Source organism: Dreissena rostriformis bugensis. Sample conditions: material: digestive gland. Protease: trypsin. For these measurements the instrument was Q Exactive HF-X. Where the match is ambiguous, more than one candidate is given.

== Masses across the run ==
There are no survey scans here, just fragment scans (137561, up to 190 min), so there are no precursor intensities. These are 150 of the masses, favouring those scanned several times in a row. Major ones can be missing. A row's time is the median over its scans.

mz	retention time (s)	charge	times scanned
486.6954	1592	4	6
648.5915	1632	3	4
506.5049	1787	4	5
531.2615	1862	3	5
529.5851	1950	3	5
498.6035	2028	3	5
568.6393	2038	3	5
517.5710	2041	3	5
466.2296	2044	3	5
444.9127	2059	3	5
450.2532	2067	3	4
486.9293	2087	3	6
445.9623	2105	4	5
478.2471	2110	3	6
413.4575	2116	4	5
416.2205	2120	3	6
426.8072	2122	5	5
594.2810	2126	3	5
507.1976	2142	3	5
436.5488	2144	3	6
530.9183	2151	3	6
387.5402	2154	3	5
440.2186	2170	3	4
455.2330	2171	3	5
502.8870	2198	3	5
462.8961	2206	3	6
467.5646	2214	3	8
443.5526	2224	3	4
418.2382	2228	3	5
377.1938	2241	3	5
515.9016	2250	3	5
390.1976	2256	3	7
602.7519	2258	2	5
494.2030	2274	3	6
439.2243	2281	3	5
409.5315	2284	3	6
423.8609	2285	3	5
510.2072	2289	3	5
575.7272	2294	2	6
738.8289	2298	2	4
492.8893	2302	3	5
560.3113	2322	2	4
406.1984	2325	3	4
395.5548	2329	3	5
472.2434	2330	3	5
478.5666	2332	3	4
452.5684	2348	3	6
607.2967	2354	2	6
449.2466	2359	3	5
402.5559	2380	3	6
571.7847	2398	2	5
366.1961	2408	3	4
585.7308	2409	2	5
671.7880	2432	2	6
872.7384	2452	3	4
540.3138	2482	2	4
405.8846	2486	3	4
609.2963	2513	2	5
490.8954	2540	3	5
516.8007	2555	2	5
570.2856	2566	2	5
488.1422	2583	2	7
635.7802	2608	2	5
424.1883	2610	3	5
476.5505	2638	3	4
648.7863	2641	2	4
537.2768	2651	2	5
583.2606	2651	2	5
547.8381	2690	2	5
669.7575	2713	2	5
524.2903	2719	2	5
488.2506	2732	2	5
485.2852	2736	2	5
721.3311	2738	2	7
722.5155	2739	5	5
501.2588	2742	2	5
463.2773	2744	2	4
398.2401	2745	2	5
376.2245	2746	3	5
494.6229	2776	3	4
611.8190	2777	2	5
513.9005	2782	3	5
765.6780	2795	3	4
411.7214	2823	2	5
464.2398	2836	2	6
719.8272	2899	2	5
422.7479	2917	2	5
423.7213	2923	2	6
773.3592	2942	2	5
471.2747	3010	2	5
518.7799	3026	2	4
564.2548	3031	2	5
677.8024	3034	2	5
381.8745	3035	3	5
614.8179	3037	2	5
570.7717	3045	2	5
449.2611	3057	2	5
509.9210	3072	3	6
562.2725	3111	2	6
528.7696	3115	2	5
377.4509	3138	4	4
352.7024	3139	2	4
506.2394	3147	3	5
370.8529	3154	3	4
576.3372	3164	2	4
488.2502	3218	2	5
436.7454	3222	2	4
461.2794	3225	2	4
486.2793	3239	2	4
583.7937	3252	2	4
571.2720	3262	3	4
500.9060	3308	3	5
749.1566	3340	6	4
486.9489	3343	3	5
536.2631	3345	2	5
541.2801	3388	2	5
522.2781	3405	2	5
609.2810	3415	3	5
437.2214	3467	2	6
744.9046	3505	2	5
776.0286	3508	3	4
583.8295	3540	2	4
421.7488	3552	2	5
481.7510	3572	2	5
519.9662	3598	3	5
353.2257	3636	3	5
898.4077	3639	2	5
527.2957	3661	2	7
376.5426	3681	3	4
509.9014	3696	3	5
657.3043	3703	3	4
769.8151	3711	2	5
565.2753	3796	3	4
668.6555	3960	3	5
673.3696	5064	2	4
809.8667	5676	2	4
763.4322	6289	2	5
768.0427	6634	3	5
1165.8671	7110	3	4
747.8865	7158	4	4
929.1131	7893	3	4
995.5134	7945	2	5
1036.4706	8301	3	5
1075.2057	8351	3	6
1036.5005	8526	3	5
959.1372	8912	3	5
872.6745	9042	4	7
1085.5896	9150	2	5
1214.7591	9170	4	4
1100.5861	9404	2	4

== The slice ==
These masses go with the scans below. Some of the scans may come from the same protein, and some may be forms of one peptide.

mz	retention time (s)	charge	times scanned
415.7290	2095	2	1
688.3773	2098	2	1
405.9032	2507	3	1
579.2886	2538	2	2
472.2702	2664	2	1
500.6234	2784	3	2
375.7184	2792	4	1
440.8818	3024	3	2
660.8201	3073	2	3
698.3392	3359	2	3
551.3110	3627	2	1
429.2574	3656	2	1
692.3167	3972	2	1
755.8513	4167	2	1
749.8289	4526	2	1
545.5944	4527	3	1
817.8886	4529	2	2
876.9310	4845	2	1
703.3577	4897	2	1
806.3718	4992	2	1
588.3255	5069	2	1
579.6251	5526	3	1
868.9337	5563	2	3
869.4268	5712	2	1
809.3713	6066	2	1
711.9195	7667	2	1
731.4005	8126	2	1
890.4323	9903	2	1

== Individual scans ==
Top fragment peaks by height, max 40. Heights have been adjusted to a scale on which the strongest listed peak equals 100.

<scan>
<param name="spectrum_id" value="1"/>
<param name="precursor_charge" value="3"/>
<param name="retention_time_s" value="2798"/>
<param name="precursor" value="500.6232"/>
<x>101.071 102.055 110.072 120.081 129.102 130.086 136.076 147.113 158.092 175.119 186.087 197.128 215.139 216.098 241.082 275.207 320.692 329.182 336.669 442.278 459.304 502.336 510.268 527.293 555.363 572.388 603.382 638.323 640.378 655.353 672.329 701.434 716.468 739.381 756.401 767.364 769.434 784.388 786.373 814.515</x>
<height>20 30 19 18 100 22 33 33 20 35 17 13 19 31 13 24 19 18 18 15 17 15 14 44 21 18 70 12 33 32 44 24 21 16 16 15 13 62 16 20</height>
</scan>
Fragment annotation: 147.113 y1 +K | 275.207 y2 +K | 502.336 y4 +NI | 603.382 y5 +T | 716.468 y6 +I | 527.293 b4 | 655.353 b5 +Q | 784.388 b6 +E | 129.102 y1-H2O | 130.086 y1-NH3 | 510.268 b4-NH3 | 638.323 b5-NH3 | 767.364 b6-NH3 | 101.071 a1 | 756.401 a6 | 329.182 int(ITN) | 102.055 imm E
Proposed sequence: QRIEQEITNIKK, almost certain, 99%
Source protein: PCI domain-containing protein (DPMN_123545, A0A9D4GXN9, Dreissena polymorpha)

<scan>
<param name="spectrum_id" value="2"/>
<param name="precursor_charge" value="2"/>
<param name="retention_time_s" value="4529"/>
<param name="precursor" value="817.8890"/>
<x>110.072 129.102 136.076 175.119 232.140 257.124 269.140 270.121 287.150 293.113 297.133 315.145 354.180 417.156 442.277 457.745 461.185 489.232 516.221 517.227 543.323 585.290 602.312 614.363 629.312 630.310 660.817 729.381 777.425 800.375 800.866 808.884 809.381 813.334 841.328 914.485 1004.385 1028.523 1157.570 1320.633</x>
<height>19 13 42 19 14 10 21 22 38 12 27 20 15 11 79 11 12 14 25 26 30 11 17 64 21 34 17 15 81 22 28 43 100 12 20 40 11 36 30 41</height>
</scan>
Fragment annotation: 175.119 y1 +R | 232.140 y2 +G | 442.277 y4 +PL | 543.323 y5 +T | 614.363 y6 +A | 777.425 y7 +Y | 914.485 y8 +H | 457.745 y8(2+) | 1028.523 y9 +N | 1157.570 y10 +E | 1320.633 y11 +Y | 660.817 y11(2+) | 315.145 b2 +QW | 297.133 b2-H2O | 461.185 b3-NH3 | 841.328 b6-NH3 | 1004.385 b7-NH3 | 287.150 a2 | 808.884 precursor-H2O(2+) | 809.381 precursor-NH3(2+) | 293.113 int(YE) | 110.072 imm H | 136.076 imm Y
Proposed sequence: QWYENHYATPLGR, almost certain, 99%
Source protein: 40S ribosomal protein S8 (DPMN_022731, A0A9D4SBX3, Dreissena polymorpha)

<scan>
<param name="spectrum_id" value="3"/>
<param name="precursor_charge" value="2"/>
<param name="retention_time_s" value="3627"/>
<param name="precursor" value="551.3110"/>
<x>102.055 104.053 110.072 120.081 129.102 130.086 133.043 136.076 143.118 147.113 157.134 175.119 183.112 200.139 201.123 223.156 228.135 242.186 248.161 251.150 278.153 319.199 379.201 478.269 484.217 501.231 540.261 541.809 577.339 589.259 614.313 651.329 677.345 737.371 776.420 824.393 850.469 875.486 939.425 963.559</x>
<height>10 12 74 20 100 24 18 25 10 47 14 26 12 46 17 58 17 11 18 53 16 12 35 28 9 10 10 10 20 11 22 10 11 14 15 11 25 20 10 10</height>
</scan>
Fragment annotation: 147.113 y1 +K | 248.161 y2 +T | 319.199 y3 +A | 850.469 y8 | 963.559 y9 +L | 251.150 b2 +HL | 129.102 y1-H2O | 130.086 y1-NH3 | 651.329 b6-H2O | 223.156 a2 | 541.809 precursor-H2O(2+) | 104.053 imm M | 110.072 imm H
Proposed sequence: HLTMVSLATK at M+1, almost certain, 99%
Source protein: PCI domain-containing protein (DPMN_123545, A0A9D4GXN9, Dreissena polymorpha)

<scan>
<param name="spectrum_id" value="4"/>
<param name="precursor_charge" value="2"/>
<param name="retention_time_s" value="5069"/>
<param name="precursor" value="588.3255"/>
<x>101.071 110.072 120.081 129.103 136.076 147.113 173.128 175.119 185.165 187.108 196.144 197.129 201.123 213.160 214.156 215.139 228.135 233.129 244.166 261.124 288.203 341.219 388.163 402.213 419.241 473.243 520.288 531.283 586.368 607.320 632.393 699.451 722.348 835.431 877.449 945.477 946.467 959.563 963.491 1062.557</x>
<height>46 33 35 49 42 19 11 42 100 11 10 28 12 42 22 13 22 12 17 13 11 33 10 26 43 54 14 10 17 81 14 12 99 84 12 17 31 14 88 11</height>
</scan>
Fragment annotation: 175.119 y1 +R | 419.241 y3 +PF | 520.288 y4 +T | 607.320 y5 +S | 722.348 y6 +D | 835.431 y7 +I | 963.491 y8 +Q | 1062.557 y9 +V | 213.160 b2 +IV | 341.219 b3 +Q | 402.213 y3-NH3 | 945.477 y8-H2O | 946.467 y8-NH3 | 473.243 y8-H2O(2+) | 185.165 a2 | 228.135 int(VQ) | 101.071 imm Q | 120.081 imm F
Proposed sequence: IVQIDSTPFR, almost certain, 99%
Source protein: 40S ribosomal protein S8 (DPMN_022731, A0A9D4SBX3, Dreissena polymorpha)

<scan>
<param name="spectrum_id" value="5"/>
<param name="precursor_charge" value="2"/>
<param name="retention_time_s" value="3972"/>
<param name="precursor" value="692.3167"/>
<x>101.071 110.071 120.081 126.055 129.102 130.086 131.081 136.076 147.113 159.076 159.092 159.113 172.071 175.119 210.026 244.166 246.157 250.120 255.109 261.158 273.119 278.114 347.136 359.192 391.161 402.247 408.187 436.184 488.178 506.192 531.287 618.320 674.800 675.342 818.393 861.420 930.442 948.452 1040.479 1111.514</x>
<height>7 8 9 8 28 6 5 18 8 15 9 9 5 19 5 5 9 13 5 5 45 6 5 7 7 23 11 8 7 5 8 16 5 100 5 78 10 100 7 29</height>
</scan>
Fragment annotation: 175.119 y1 +R | 246.157 y2 +A | 402.247 y4 +GV | 531.287 y5 +E | 618.320 y6 +S | 675.342 y7 +G | 861.420 y8 +W | 948.452 y9 +S | 1111.514 y10 +Y | 159.076 b2 +TG | 273.119 b3 +N | 436.184 b4 +Y | 930.442 y9-H2O | 255.109 b3-H2O | 506.192 b5-NH3 | 131.081 a2 | 408.187 a4 | 172.071 int(GN) | 250.120 int(NY-CO) | 278.114 int(NY) | 136.076 imm Y | 159.092 imm W
Proposed sequence: TGNYSWGSEGVAR, almost certain, 99%
Source protein: 40S ribosomal protein S8 (DPMN_022731, A0A9D4SBX3, Dreissena polymorpha)

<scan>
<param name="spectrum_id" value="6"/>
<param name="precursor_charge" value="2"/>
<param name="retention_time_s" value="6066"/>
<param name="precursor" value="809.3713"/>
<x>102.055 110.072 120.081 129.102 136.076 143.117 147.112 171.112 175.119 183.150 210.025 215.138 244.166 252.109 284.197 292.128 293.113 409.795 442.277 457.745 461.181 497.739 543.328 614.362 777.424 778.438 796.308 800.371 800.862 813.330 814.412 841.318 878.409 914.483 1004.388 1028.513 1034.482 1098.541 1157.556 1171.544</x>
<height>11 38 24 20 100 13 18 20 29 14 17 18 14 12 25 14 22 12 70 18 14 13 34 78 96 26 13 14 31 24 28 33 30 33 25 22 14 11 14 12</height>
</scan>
Compared with scan 2, this peptide measures about 17.04 Da lighter. Shared peaks include scan 2's y1, y4, y5, y6, y7, y8, y8(2+) and y10.
Fragment annotation: 175.119 y1 +R | 442.277 y4 +PLG | 543.328 y5 +T | 614.362 y6 +A | 777.424 y7 +Y | 914.483 y8 +H | 457.745 y8(2+) | 1157.556 y10 +EN | 461.181 b3 +(-17.03)-QWY | 841.318 b6 +ENH | 1004.388 b7 +Y | 813.330 a6 | 800.371 precursor-H2O(2+) | 800.862 precursor-NH3(2+) | 143.117 int(LG-CO) | 171.112 int(LG) | 252.109 int(NH) | 293.113 int(YE) | 102.055 imm E | 110.072 imm H | 136.076 imm Y
Proposed sequence: (-17.03)-QWYENHYATPLGR, almost certain, 99%
Source protein: 40S ribosomal protein S8 (DPMN_022731, A0A9D4SBX3, Dreissena polymorpha)

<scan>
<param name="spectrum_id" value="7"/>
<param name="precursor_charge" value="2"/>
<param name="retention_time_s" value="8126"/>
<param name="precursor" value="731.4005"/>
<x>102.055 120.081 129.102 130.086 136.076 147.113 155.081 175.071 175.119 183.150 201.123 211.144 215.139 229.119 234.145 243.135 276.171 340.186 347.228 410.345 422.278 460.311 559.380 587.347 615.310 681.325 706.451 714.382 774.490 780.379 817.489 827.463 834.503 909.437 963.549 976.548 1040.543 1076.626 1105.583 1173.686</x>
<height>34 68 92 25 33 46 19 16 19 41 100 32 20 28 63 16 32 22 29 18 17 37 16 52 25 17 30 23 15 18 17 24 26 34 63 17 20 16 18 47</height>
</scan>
Fragment annotation: 147.113 y1 +K | 234.145 y2 +S | 347.228 y3 +L | 460.311 y4 +L | 559.380 y5 +V | 706.451 y6 +F | 834.503 y7 +Q | 963.549 y8 +E | 1076.626 y9 +L | 1173.686 y10 +P | 587.347 y10(2+) | 175.071 b2 +SS | 129.102 y1-H2O | 130.086 y1-NH3 | 817.489 y7-NH3 | 183.150 int(PL-CO) | 201.123 int(LS) | 211.144 int(PL) | 215.139 int(LE-CO) | 243.135 int(LE) | 340.186 int(PLE) | 615.310 int(PLEQF) | 714.382 int(PLEQFV) | 102.055 imm E | 120.081 imm F
Proposed sequence: SSNPLEQFVLLSK, almost certain, 99%
Source protein: PCI domain-containing protein (DPMN_123545, A0A9D4GXN9, Dreissena polymorpha)

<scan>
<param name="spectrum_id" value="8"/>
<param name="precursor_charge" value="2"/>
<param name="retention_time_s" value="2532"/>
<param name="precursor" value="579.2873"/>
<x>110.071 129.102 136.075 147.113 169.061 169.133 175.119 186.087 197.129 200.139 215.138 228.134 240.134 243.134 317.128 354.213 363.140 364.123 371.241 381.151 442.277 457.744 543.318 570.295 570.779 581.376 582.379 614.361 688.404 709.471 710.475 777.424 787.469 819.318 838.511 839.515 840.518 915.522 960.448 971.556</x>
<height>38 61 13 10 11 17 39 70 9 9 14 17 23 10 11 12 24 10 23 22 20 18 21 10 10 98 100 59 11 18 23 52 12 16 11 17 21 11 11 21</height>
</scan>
Compared with scan 2, the neutral mass is about 477.20 Da lighter. Shared peaks include scan 2's y1, y4, y6, y7 and y8(2+).
Fragment annotation: 175.119 y1 +R | 442.277 y4 +PLG | 614.361 y6 +AT | 777.424 y7 +Y | 457.744 y8(2+) +H | 381.151 b3 +ENH | 363.140 b3-H2O | 364.123 b3-NH3 | 570.779 precursor-NH3(2+) | 110.071 imm H | 136.075 imm Y
Proposed sequence: ENHYATPLGR, almost certain, 99%
Source protein: 40S ribosomal protein S8 (DPMN_022731, A0A9D4SBX3, Dreissena polymorpha)

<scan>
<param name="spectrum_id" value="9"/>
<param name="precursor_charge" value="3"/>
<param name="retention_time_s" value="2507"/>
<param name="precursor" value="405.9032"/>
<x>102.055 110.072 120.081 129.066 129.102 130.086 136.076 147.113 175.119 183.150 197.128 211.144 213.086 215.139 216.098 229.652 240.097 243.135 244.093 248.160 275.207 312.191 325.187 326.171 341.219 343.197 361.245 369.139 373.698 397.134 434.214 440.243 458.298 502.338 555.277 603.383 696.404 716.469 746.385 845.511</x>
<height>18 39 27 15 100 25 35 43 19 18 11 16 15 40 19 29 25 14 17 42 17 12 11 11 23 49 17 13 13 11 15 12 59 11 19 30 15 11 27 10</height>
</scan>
Against scan 1, the neutral mass is about 284.16 Da lighter. The peaks in common include scan 1's y1, y2, y4, y5 and y6. Shifted by that mass: that scan's b4 to 243.135 (b2 here).
Fragment annotation: 147.113 y1 +K | 275.207 y2 +K | 502.338 y4 +NI | 603.383 y5 +T | 716.469 y6 +I | 845.511 y7 +E | 243.135 b2 +IE | 129.102 y1-H2O | 130.086 y1-NH3 | 215.139 a2 | 343.197 a3 | 102.055 imm E
Proposed sequence: IEQEITNIKK, almost certain, 99%
Source protein: PCI domain-containing protein (DPMN_123545, A0A9D4GXN9, Dreissena polymorpha)

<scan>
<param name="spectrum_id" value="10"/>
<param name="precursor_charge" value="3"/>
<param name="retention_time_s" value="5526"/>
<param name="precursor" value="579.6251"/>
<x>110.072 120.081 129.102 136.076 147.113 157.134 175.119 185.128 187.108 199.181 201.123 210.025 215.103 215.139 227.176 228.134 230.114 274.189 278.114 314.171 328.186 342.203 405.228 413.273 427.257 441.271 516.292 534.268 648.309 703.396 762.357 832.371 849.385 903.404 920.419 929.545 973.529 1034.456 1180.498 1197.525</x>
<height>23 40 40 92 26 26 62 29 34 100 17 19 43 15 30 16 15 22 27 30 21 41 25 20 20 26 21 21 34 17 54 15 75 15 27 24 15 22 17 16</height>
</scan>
Fragment annotation: 175.119 y1 +R | 274.189 y2 +V | 405.228 y3 +M | 534.268 y4 +E | 648.309 y5 +N | 762.357 y6 +N | 849.385 y7 +S | 920.419 y8 +A | 1034.456 y9 +N | 1197.525 y10 +Y | 227.176 b2 +II | 342.203 b3 +D | 441.271 b4 +V | 703.396 b6 +VY | 832.371 y7-NH3 | 903.404 y8-NH3 | 1180.498 y10-NH3 | 199.181 a2 | 413.273 a4 | 187.108 int(DV-CO) | 215.103 int(DV) | 278.114 int(YN) | 314.171 int(DVV) | 328.186 int(IDV) | 427.257 int(IDVV) | 136.076 imm Y
Proposed sequence: IIDVVYNASNNEMVR, almost certain, 99%
Source protein: 40S ribosomal protein S8 (DPMN_022731, A0A9D4SBX3, Dreissena polymorpha)

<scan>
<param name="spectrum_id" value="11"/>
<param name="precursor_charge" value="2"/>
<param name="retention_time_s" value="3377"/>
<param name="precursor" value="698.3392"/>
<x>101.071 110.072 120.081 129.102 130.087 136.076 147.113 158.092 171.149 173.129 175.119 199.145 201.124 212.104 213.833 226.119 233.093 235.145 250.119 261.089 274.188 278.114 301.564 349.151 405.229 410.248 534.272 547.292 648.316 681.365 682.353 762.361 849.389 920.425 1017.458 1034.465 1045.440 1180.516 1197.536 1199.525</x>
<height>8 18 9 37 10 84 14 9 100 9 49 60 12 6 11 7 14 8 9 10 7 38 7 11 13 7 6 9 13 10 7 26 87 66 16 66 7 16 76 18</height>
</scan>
Relative to scan 10, the neutral mass is about 341.19 Da lighter. Recurring here: that scan's y3, y4, y5, y6, y7, y8, y9 and y10.
Fragment annotation: 175.119 y1 +R | 274.188 y2 +V | 405.229 y3 +M | 534.272 y4 +E | 648.316 y5 +N | 762.361 y6 +N | 849.389 y7 +S | 920.425 y8 +A | 1034.465 y9 +N | 1197.536 y10 +Y | 199.145 b2 +VV | 547.292 b5 +YNA | 158.092 y1-NH3 | 1180.516 y10-NH3 | 171.149 a2 | 250.119 int(YN-CO) | 261.089 int(EM) | 278.114 int(YN) | 349.151 int(YNA) | 136.076 imm Y
Proposed sequence: VVYNASNNEMVR, almost certain, 99%
Source protein: 40S ribosomal protein S8 (DPMN_022731, A0A9D4SBX3, Dreissena polymorpha)

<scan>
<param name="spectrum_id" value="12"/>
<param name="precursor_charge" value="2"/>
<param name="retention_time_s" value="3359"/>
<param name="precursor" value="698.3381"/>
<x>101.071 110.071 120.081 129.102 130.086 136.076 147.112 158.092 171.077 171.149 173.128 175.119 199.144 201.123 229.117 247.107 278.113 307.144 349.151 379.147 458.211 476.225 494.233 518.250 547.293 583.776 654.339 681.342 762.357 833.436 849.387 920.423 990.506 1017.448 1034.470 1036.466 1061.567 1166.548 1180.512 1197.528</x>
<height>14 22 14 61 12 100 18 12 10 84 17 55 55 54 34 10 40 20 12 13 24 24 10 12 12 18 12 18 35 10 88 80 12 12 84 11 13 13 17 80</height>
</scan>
Same precursor as scan 11 and at about the same time. Recurring here: that scan's b2, b5, y1, y6, y7, y8, y9 and y10.
Fragment annotation: 175.119 y1 +R | 762.357 y6 | 849.387 y7 +S | 920.423 y8 +A | 1034.470 y9 +N | 1197.528 y10 +Y | 199.144 b2 +VV | 547.293 b5 +YNA | 158.092 y1-NH3 | 1017.448 y9-NH3 | 1180.512 y10-NH3 | 171.149 a2 | 278.113 int(YN) | 349.151 int(YNA) | 136.076 imm Y
Proposed sequence: VVYNASNNEMVR, almost certain, 99%
Source protein: 40S ribosomal protein S8 (DPMN_022731, A0A9D4SBX3, Dreissena polymorpha)

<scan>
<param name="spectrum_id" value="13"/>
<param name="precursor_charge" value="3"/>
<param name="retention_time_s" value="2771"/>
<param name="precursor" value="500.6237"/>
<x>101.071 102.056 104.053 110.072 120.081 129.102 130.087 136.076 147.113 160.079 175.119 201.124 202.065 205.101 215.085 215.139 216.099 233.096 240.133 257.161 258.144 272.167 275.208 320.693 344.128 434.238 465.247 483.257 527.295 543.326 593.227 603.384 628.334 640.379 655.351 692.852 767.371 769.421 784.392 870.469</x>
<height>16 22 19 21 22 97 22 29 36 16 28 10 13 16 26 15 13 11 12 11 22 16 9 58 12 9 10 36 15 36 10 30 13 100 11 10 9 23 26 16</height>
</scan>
The same precursor as scan 1 and at about the same time. Shared peaks include that scan's b4, b5, b6, y1, y2 and y5.
Fragment annotation: 147.113 y1 +K | 275.208 y2 +K | 603.384 y5 +TNI | 527.295 b4 | 655.351 b5 +Q | 784.392 b6 +E | 129.102 y1-H2O | 130.087 y1-NH3 | 767.371 b6-NH3 | 101.071 a1 | 102.056 imm E
Proposed sequence: QRIEQEITNIKK, almost certain, 99%
Source protein: PCI domain-containing protein (DPMN_123545, A0A9D4GXN9, Dreissena polymorpha)

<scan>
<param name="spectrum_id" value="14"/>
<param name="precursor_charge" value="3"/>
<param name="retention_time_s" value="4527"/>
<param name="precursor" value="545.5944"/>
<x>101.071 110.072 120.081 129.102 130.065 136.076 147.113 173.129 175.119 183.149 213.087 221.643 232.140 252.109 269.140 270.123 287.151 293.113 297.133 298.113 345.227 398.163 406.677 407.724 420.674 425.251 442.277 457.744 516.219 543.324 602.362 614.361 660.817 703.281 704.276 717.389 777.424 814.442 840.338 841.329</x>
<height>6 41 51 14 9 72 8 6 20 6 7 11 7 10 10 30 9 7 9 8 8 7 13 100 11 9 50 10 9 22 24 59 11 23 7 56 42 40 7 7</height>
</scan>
The same neutral mass as scan 2, in a different charge state and at about the same time. Shared peaks include scan 2's y1, y2, y4, y5, y6, y7, y8(2+) and y11(2+).
Fragment annotation: 175.119 y1 +R | 232.140 y2 +G | 345.227 y3 +L | 442.277 y4 +P | 221.643 y4(2+) | 543.324 y5 +T | 614.361 y6 +A | 777.424 y7 +Y | 457.744 y8(2+) +H | 660.817 y11(2+) +YEN | 425.251 y4-NH3 | 297.133 b2-H2O | 703.281 b5-H2O | 840.338 b6-H2O | 841.329 b6-NH3 | 420.674 b6-H2O(2+) | 101.071 a1 | 287.151 a2 | 252.109 int(NH) | 293.113 int(YE) | 110.072 imm H | 136.076 imm Y
Proposed sequence: QWYENHYATPLGR, almost certain, 99%
Source protein: 40S ribosomal protein S8 (DPMN_022731, A0A9D4SBX3, Dreissena polymorpha)

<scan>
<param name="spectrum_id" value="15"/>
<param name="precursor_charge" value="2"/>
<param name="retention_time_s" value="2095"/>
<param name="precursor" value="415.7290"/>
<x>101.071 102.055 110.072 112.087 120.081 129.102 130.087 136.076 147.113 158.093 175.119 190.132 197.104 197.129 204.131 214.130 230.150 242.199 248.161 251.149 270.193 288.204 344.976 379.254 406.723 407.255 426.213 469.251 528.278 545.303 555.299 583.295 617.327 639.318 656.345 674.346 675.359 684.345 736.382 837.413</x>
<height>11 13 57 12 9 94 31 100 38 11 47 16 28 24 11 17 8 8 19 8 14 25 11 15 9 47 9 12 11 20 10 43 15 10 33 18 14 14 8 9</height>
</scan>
Fragment annotation: 147.113 y1 +K | 248.161 y2 +T | 617.327 y6 | 214.130 b2 +GR | 469.251 b5 +PAS | 583.295 b6 +N | 684.345 b7 +T | 129.102 y1-H2O | 130.087 y1-NH3 | 230.150 y2-H2O | 197.104 b2-NH3 | 555.299 a6 | 656.345 a7 | 406.723 precursor-H2O(2+) | 112.087 imm R-NH3
Proposed sequence: GRPASNTK, almost certain, 98%
Source protein: 40S ribosomal protein S8 (DPMN_022731, A0A9D4SBX3, Dreissena polymorpha)

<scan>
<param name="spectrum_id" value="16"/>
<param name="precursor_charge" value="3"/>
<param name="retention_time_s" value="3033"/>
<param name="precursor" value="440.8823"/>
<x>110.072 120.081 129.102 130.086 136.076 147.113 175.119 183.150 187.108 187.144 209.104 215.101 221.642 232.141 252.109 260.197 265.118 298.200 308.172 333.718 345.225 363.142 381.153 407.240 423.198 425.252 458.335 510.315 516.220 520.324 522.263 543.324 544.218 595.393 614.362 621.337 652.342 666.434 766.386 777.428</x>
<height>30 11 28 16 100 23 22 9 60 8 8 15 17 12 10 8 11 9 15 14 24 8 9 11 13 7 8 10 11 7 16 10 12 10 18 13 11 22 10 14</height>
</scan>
Relative to scan 8, this peptide measures about 163.07 Da heavier. Shared peaks include scan 8's y1, y6 and y7. Moved by the same mass: scan 8's b3 to 544.218 (b4 here).
Fragment annotation: 175.119 y1 +R | 232.141 y2 +G | 345.225 y3 +L | 221.642 y4(2+) +P | 543.324 y5 +T | 614.362 y6 +A | 777.428 y7 +Y | 544.218 b4 | 425.252 y4-NH3 | 381.153 b6-NH3(2+) | 265.118 a2 | 516.220 a4 | 252.109 int(NH) | 110.072 imm H | 136.076 imm Y
Proposed sequence: YENHYATPLGR, almost certain, 99%
Source protein: 40S ribosomal protein S8 (DPMN_022731, A0A9D4SBX3, Dreissena polymorpha)

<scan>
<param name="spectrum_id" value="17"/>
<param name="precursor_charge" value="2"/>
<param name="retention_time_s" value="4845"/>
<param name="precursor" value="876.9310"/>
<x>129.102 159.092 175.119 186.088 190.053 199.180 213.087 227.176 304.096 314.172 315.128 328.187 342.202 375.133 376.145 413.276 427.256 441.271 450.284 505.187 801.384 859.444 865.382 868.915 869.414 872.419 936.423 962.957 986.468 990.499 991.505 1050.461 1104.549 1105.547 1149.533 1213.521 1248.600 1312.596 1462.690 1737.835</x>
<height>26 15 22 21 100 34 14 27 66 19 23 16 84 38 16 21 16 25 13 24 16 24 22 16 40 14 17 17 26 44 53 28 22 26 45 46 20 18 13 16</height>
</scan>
Compared with scan 10, the neutral mass is about 15.99 Da heavier. The peaks in common include scan 10's b2, b3, b4 and y1. Shifted by that mass: that scan's y7 to 865.382, y8 to 936.423, y9 to 1050.461, y10 to 1213.521.
Fragment annotation: 175.119 y1 +R | 865.382 y7 | 936.423 y8 +A | 1050.461 y9 +N | 1213.521 y10 +Y | 1312.596 y11 +V | 227.176 b2 +II | 342.202 b3 +D | 441.271 b4 +V | 801.384 y7-CH4SO | 872.419 y8-CH4SO | 986.468 y9-CH4SO | 1149.533 y10-CH4SO | 1248.600 y11-CH4SO | 1462.690 y13-CH4SO | 199.180 a2 | 413.276 a4 | 314.172 int(DVV) | 328.187 int(IDV) | 427.256 int(IDVV)
Proposed sequence: IIDVVYNASNNEM(+15.99)VR, almost certain, 99%
Source protein: 40S ribosomal protein S8 (DPMN_022731, A0A9D4SBX3, Dreissena polymorpha)

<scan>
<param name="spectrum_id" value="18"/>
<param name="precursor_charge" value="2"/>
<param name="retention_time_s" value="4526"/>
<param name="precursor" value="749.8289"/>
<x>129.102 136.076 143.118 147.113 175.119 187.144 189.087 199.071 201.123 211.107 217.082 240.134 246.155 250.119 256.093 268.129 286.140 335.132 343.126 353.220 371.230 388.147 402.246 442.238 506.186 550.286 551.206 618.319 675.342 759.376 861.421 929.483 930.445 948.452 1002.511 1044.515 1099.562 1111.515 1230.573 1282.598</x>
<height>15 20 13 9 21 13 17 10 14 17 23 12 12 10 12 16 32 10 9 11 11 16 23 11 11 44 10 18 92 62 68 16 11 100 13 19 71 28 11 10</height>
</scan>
Relative to scan 5, this peptide measures about 115.02 Da heavier. Shared peaks include that scan's y1, y2, y4, y6, y7, y8, y9 and y10. Shifted by that mass: scan 5's b3 to 388.147 (b4 here), b4 to 551.206 (b5 here).
Fragment annotation: 175.119 y1 +R | 246.155 y2 +A | 402.246 y4 +GV | 618.319 y6 +SE | 675.342 y7 +G | 861.421 y8 +W | 948.452 y9 +S | 1111.515 y10 +Y | 217.082 b2 +DT | 388.147 b4 +GN | 551.206 b5 +Y | 930.445 y9-H2O | 199.071 b2-H2O | 256.093 b3-H2O | 189.087 a2 | 268.129 int(EGV-H2O) | 286.140 int(EGV) | 335.132 int(GNY) | 136.076 imm Y
Proposed sequence: DTGNYSWGSEGVAR, almost certain, 99%
Source protein: 40S ribosomal protein S8 (DPMN_022731, A0A9D4SBX3, Dreissena polymorpha)

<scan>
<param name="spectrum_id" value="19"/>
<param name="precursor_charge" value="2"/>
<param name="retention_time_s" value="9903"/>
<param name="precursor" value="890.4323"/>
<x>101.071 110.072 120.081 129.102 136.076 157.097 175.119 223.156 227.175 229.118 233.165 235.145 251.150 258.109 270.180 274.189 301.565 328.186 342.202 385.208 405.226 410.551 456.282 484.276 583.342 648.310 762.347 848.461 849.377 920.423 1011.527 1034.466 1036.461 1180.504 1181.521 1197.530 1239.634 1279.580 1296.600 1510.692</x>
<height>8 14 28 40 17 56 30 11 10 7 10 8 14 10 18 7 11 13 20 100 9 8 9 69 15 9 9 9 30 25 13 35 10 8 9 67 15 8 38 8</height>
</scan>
Against scan 10, the neutral mass is about 43.00 Da heavier. Shared peaks include scan 10's y2, y3, y5, y6, y7, y8, y9 and y10. Moved by the same mass: scan 10's b2 to 270.180, b3 to 385.208, b4 to 484.276.
Fragment annotation: 175.119 y1 +R | 274.189 y2 +V | 405.226 y3 +M | 648.310 y5 +NE | 762.347 y6 +N | 849.377 y7 +S | 920.423 y8 +A | 1034.466 y9 +N | 1197.530 y10 +Y | 1296.600 y11 +V | 1510.692 y13 +DV | 157.097 b1 +(+43.01)-I | 270.180 b2 +I | 385.208 b3 +D | 484.276 b4 +V | 583.342 b5 +V | 1180.504 y10-NH3 | 1279.580 y11-NH3 | 129.102 a1 | 456.282 a4 | 229.118 int(ID) | 328.186 int(IDV) | 136.076 imm Y
Proposed sequence: (+43.01)-IIDVVYNASNNEMVR, highly likely, 90%
Source protein: 40S ribosomal protein S8 (DPMN_022731, A0A9D4SBX3, Dreissena polymorpha)

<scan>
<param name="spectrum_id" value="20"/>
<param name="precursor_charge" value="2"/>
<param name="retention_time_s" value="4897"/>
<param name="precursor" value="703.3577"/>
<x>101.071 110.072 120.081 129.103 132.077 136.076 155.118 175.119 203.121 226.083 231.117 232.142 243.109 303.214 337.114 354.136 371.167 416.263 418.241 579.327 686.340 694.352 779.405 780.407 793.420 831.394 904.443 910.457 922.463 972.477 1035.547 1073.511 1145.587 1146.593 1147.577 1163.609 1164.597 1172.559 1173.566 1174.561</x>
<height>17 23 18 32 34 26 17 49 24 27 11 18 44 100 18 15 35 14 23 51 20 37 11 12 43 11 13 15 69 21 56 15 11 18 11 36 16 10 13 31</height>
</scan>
Fragment annotation: 175.119 y1 +R | 232.142 y2 +G | 416.263 y4 +AI | 579.327 y5 +Y | 694.352 y6 +D | 793.420 y7 +V | 922.463 y8 +E | 1035.547 y9 +L | 1163.609 y10 +Q | 243.109 b2 +NQ | 371.167 b3 +Q | 1145.587 y10-H2O | 226.083 b2-NH3 | 101.071 imm Q | 136.076 imm Y
Proposed sequence: NQQLEVDYAIGR, almost certain, 99%
Source protein: PCI domain-containing protein (DPMN_123545, A0A9D4GXN9, Dreissena polymorpha)

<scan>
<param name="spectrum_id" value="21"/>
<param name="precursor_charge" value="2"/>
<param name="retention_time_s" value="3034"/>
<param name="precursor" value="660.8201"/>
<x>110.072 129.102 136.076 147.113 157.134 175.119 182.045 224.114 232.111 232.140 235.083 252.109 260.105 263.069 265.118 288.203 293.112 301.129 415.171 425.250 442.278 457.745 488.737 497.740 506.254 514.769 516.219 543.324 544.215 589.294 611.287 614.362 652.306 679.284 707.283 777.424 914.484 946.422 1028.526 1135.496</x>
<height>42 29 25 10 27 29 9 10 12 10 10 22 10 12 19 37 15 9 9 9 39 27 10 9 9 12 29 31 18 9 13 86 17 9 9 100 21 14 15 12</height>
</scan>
The same neutral mass as scan 16, in a different charge state and at about the same time. The peaks in common include that scan's b4, y1, y2, y5, y6 and y7.
Fragment annotation: 175.119 y1 +R | 232.140 y2 +G | 442.278 y4 +PL | 543.324 y5 +T | 614.362 y6 +A | 777.424 y7 +Y | 914.484 y8 +H | 457.745 y8(2+) | 1028.526 y9 +N | 514.769 y9(2+) | 293.112 b2 +YE | 544.215 b4 +NH | 707.283 b5 +Y | 425.250 y4-NH3 | 506.254 y9-NH3(2+) | 265.118 a2 | 516.219 a4 | 679.284 a5 | 652.306 precursor-NH3(2+) | 224.114 int(NH-CO) | 252.109 int(NH) | 301.129 int(HY) | 415.171 int(NHY) | 110.072 imm H | 136.076 imm Y
Proposed sequence: YENHYATPLGR, almost certain, 99%
Source protein: 40S ribosomal protein S8 (DPMN_022731, A0A9D4SBX3, Dreissena polymorpha)

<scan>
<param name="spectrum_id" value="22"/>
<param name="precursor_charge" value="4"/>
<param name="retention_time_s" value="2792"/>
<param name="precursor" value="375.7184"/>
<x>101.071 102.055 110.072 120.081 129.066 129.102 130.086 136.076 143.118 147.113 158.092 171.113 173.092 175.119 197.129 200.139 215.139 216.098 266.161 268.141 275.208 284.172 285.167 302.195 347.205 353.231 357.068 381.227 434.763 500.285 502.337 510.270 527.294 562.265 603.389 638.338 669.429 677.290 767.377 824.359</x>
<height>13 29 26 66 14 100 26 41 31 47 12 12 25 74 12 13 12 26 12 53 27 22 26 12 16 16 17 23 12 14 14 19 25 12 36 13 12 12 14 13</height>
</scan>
Same neutral mass as scan 1, at another charge and at about the same time. Recurring here: scan 1's b4, y1, y2, y4 and y5.
Fragment annotation: 147.113 y1 +K | 275.208 y2 +K | 502.337 y4 +NI | 603.389 y5 +T | 302.195 y5(2+) | 285.167 b2 +QR | 527.294 b4 +IE | 129.102 y1-H2O | 130.086 y1-NH3 | 268.141 b2-NH3 | 381.227 b3-NH3 | 510.270 b4-NH3 | 101.071 a1 | 102.055 imm E
Proposed sequence: QRIEQEITNIKK, almost certain, 99%
Source protein: PCI domain-containing protein (DPMN_123545, A0A9D4GXN9, Dreissena polymorpha)

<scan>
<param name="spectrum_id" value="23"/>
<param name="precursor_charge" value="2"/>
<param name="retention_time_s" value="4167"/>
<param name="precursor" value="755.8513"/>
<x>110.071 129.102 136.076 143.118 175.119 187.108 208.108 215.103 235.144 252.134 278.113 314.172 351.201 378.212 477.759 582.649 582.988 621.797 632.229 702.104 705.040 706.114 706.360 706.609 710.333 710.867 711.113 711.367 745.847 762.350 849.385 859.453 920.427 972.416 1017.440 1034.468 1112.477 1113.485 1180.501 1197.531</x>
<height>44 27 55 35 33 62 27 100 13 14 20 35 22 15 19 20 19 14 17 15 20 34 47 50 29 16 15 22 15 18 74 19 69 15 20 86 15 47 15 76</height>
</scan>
Relative to scan 11, this peptide measures about 115.02 Da heavier. The peaks in common include scan 11's y1, y6, y7, y8, y9 and y10. Shifted by that mass: that scan's b2 to 314.172 (b3 here).
Fragment annotation: 175.119 y1 +R | 762.350 y6 | 849.385 y7 +S | 920.427 y8 +A | 1034.468 y9 +N | 1197.531 y10 +Y | 215.103 b2 +DV | 314.172 b3 +V | 1017.440 y9-NH3 | 1180.501 y10-NH3 | 187.108 a2 | 278.113 int(YN) | 136.076 imm Y
Proposed sequence: DVVYNASNNEMVR, almost certain, 99%
Source protein: 40S ribosomal protein S8 (DPMN_022731, A0A9D4SBX3, Dreissena polymorpha)

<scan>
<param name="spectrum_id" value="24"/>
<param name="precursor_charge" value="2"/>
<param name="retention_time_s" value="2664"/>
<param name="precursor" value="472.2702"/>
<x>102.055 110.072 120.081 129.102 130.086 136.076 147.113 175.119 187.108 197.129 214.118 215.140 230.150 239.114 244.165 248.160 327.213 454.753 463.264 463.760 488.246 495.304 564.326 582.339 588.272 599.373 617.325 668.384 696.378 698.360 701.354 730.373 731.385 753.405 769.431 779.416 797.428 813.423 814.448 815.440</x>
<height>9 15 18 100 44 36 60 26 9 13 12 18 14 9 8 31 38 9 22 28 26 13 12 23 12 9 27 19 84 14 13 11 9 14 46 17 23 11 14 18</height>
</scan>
Compared with scan 15, the neutral mass is about 113.08 Da heavier. Recurring here: that scan's y1, y2 and y6. Shifted by that mass: scan 15's b2 to 327.213 (b3 here), b5 to 582.339 (b6 here), b6 to 696.378 (b7 here), b7 to 797.428 (b8 here).
Fragment annotation: 147.113 y1 +K | 248.160 y2 +T | 617.325 y6 | 327.213 b3 +LGR | 495.304 b5 +PA | 582.339 b6 +S | 696.378 b7 +N | 797.428 b8 +T | 129.102 y1-H2O | 130.086 y1-NH3 | 230.150 y2-H2O | 813.423 y8-NH3 | 564.326 b6-H2O | 779.416 b8-H2O | 668.384 a7 | 769.431 a8 | 463.264 precursor-H2O(2+) | 463.760 precursor-NH3(2+)
Proposed sequence: LGRPASNTK, almost certain, 99%
Source protein: 40S ribosomal protein S8 (DPMN_022731, A0A9D4SBX3, Dreissena polymorpha)

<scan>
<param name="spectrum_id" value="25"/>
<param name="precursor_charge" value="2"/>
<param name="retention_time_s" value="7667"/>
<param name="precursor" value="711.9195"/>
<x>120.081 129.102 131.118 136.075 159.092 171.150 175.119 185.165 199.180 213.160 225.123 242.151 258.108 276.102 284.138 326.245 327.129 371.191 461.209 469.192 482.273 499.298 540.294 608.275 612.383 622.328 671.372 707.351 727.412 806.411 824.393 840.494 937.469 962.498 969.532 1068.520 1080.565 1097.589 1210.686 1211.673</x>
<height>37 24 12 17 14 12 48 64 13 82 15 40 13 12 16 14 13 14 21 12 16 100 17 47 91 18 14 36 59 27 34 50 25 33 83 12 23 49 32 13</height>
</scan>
Fragment annotation: 175.119 y1 +R | 499.298 y4 +PNL | 612.383 y5 +I | 727.412 y6 +D | 840.494 y7 +L | 969.532 y8 +E | 1097.589 y9 +Q | 1210.686 y10 +L | 213.160 b2 +VL | 326.245 b3 +L | 482.273 y4-NH3 | 1080.565 y9-NH3 | 540.294 y9-H2O(2+) | 185.165 a2 | 242.151 int(LQ) | 258.108 int(QE) | 371.191 int(LQE)
Proposed sequence: VLLQELDIPNLR, almost certain, 99%
Source protein: PCI domain-containing protein (DPMN_123545, A0A9D4GXN9, Dreissena polymorpha)
Probably mixed in: SKEVQVIPWMLSDSNFVR/3 at m/z 712.37, with 622.328 y5 | 671.372 b6 | 824.393 y7 | 937.469 y8 | 1068.520 y9

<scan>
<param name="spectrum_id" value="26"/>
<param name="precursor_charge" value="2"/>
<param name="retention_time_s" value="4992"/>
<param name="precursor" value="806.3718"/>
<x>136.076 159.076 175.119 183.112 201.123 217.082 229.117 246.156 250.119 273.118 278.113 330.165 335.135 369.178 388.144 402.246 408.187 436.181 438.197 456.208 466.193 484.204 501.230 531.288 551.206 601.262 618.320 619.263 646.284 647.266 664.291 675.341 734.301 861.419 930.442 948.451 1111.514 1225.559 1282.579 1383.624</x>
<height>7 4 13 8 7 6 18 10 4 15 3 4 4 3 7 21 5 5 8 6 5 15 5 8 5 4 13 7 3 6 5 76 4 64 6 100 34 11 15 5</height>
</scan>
Compared with scan 18, this peptide measures about 113.09 Da heavier. Shared peaks include that scan's y1, y2, y4, y6, y7, y8, y9 and y10. Shifted by that mass: scan 18's b2 to 330.165 (b3 here), b4 to 501.230 (b5 here), b5 to 664.291 (b6 here).
Fragment annotation: 175.119 y1 +R | 246.156 y2 +A | 402.246 y4 +GV | 531.288 y5 +E | 618.320 y6 +S | 675.341 y7 +G | 861.419 y8 +W | 948.451 y9 +S | 1111.514 y10 +Y | 1225.559 y11 +N | 1282.579 y12 +G | 1383.624 y13 +T | 229.117 b2 +LD | 330.165 b3 +T | 501.230 b5 +GN | 664.291 b6 +Y | 930.442 y9-H2O | 369.178 b4-H2O | 484.204 b5-NH3 | 646.284 b6-H2O | 647.266 b6-NH3 | 734.301 b7-NH3 | 201.123 a2 | 159.076 int(TG) | 217.082 int(DT) | 250.119 int(NY-CO) | 273.118 int(TGN) | 278.113 int(NY) | 335.135 int(GNY) | 388.144 int(DTGN) | 436.181 int(TGNY) | 136.076 imm Y
Proposed sequence: LDTGNYSWGSEGVAR, almost certain, 99%
Source protein: 40S ribosomal protein S8 (DPMN_022731, A0A9D4SBX3, Dreissena polymorpha)

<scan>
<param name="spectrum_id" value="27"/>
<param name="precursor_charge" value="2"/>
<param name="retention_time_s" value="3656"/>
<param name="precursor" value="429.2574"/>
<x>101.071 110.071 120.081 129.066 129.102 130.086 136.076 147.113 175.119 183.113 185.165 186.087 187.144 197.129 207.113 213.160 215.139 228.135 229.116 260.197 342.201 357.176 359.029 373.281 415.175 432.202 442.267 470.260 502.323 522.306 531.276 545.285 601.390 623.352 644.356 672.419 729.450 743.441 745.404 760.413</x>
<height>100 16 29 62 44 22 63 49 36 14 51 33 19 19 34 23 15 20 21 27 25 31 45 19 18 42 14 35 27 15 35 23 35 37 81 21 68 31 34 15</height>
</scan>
Fragment annotation: 147.113 y1 +K | 260.197 y2 +I | 373.281 y3 +L | 502.323 y4 +E | 601.390 y5 +V | 729.450 y7 +GA | 129.066 b2 +GA | 186.087 b3 +G | 129.102 y1-H2O | 130.086 y1-NH3 | 101.071 a2 | 228.135 int(GAV) | 342.201 int(VEL) | 357.176 int(GAVE)
Proposed sequence: GAGAVELIK, almost certain, 99%
Source protein: PCI domain-containing protein (DPMN_123545, A0A9D4GXN9, Dreissena polymorpha)

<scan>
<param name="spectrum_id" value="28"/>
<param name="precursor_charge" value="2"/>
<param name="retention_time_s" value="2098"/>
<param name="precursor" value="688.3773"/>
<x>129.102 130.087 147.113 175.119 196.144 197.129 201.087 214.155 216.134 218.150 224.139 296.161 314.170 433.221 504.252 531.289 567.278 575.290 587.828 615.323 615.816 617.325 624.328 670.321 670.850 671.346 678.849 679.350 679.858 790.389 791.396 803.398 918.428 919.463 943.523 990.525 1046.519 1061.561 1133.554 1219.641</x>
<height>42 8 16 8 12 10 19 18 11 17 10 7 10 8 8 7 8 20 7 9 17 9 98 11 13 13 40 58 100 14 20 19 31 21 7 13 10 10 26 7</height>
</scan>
Fragment annotation: 147.113 y1 +K | 617.325 y6 | 943.523 y9 +LGR | 1219.641 y11 +FE | 433.221 b3 +RFE | 615.323 b11(2+) | 129.102 y1-H2O | 130.087 y1-NH3 | 679.858 precursor-NH3(2+)
Proposed sequence: RFELGRPASNTK, highly likely, 90%
Source protein: 40S ribosomal protein S8 (DPMN_022731, A0A9D4SBX3, Dreissena polymorpha)

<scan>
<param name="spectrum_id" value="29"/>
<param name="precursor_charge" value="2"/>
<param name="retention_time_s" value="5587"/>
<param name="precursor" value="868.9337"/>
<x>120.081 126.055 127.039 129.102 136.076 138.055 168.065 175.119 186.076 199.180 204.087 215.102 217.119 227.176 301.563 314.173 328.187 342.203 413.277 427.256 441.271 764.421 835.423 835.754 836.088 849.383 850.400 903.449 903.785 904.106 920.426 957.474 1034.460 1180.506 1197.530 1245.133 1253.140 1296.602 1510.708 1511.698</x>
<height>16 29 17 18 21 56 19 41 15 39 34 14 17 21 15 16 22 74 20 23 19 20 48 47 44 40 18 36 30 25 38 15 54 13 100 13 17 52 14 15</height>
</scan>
Same neutral mass as scan 10, at another charge. The peaks in common include scan 10's b2, b3, b4, y1, y7, y8, y9 and y10.
Fragment annotation: 175.119 y1 +R | 849.383 y7 | 920.426 y8 +A | 1034.460 y9 +N | 1197.530 y10 +Y | 1296.602 y11 +V | 1510.708 y13 +DV | 227.176 b2 +II | 342.203 b3 +D | 441.271 b4 +V | 1180.506 y10-NH3 | 199.180 a2 | 413.277 a4 | 215.102 int(DV) | 314.173 int(DVV) | 328.187 int(IDV) | 427.256 int(IDVV) | 136.076 imm Y
Proposed sequence: IIDVVYNASNNEMVR, almost certain, 99%
Source protein: 40S ribosomal protein S8 (DPMN_022731, A0A9D4SBX3, Dreissena polymorpha)

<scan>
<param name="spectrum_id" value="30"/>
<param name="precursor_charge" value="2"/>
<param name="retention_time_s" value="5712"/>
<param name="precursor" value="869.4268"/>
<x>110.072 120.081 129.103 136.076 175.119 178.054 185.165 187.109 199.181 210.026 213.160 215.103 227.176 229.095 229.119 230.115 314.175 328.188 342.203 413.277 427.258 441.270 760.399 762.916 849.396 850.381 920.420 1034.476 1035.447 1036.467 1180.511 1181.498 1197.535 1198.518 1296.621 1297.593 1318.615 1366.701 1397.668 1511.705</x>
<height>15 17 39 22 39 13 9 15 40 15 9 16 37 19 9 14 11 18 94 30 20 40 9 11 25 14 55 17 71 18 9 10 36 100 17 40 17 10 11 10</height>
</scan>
Relative to scan 10, this peptide measures about 0.99 Da heavier. Recurring here: scan 10's b2, b3, b4, y1, y7 and y8. Shifted by that mass: that scan's y9 to 1035.447, y10 to 1198.518.
Fragment annotation: 175.119 y1 +R | 849.396 y7 | 920.420 y8 +A | 1035.447 y9 +N(+0.98) | 1198.518 y10 +Y | 1297.593 y11 +V | 1511.705 y13 +DV | 227.176 b2 +II | 342.203 b3 +D | 441.270 b4 +V | 1180.511 y10-H2O | 1181.498 y10-NH3 | 199.181 a2 | 413.277 a4 | 187.109 int(DV-CO) | 215.103 int(DV) | 229.095 int(NN) | 229.119 int(ID) | 328.188 int(IDV) | 427.258 int(IDVV) | 136.076 imm Y
Proposed sequence: IIDVVYN(+0.98)ASNNEMVR, highly likely, 95%
Source protein: 40S ribosomal protein S8 (DPMN_022731, A0A9D4SBX3, Dreissena polymorpha)

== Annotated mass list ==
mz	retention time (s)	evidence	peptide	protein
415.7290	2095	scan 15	GRPASNTK	40S ribosomal protein S8 (A0A9D4SBX3)
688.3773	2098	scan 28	RFELGRPASNTK	40S ribosomal protein S8 (A0A9D4SBX3)
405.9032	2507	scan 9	IEQEITNIKK	PCI domain-containing protein (A0A9D4GXN9)
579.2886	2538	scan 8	ENHYATPLGR	40S ribosomal protein S8 (A0A9D4SBX3)
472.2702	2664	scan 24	LGRPASNTK	40S ribosomal protein S8 (A0A9D4SBX3)
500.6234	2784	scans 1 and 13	QRIEQEITNIKK	PCI domain-containing protein (A0A9D4GXN9)
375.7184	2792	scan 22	QRIEQEITNIKK	PCI domain-containing protein (A0A9D4GXN9)
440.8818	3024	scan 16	YENHYATPLGR	40S ribosomal protein S8 (A0A9D4SBX3)
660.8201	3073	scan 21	YENHYATPLGR	40S ribosomal protein S8 (A0A9D4SBX3)
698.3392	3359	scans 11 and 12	VVYNASNNEMVR	40S ribosomal protein S8 (A0A9D4SBX3)
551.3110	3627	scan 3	HLTMVSLATK at M+1	PCI domain-containing protein (A0A9D4GXN9)
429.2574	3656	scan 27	GAGAVELIK	PCI domain-containing protein (A0A9D4GXN9)
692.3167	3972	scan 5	TGNYSWGSEGVAR	40S ribosomal protein S8 (A0A9D4SBX3)
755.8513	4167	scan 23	DVVYNASNNEMVR	40S ribosomal protein S8 (A0A9D4SBX3)
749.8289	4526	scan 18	DTGNYSWGSEGVAR	40S ribosomal protein S8 (A0A9D4SBX3)
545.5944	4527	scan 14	QWYENHYATPLGR	40S ribosomal protein S8 (A0A9D4SBX3)
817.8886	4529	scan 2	QWYENHYATPLGR	40S ribosomal protein S8 (A0A9D4SBX3)
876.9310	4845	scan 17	IIDVVYNASNNEM(+15.99)VR	40S ribosomal protein S8 (A0A9D4SBX3)
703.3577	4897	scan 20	NQQLEVDYAIGR	PCI domain-containing protein (A0A9D4GXN9)
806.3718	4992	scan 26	LDTGNYSWGSEGVAR	40S ribosomal protein S8 (A0A9D4SBX3)
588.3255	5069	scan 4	IVQIDSTPFR	40S ribosomal protein S8 (A0A9D4SBX3)
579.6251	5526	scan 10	IIDVVYNASNNEMVR	40S ribosomal protein S8 (A0A9D4SBX3)
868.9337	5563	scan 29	IIDVVYNASNNEMVR	40S ribosomal protein S8 (A0A9D4SBX3)
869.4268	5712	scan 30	IIDVVYN(+0.98)ASNNEMVR	40S ribosomal protein S8 (A0A9D4SBX3)
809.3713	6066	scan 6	(-17.03)-QWYENHYATPLGR	40S ribosomal protein S8 (A0A9D4SBX3)
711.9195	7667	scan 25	VLLQELDIPNLR	PCI domain-containing protein (A0A9D4GXN9)
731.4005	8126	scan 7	SSNPLEQFVLLSK	PCI domain-containing protein (A0A9D4GXN9)
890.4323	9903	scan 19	(+43.01)-IIDVVYNASNNEMVR	40S ribosomal protein S8 (A0A9D4SBX3)

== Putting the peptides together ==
- Scans 1, 3, 7, 9, 13, 20, 22, 25 and 27: 7 peptides of PCI domain-containing protein (DPMN_123545, A0A9D4GXN9, Dreissena polymorpha). These scans cover residues 6-18, 22-30, 96-105, 113-124, 147-158 and 205-216 of its 260 residues.
- Scans 2, 4, 5, 6, 8, 10, 11, 12, 14, 15, 16, 17, 18, 19, 21, 23, 24, 26, 28, 29 and 30: 13 peptides of 40S ribosomal protein S8 (DPMN_022731, A0A9D4SBX3, Dreissena polymorpha). These scans cover residues 26-37, 60-74, 78-92 and 101-123 of its 129 residues.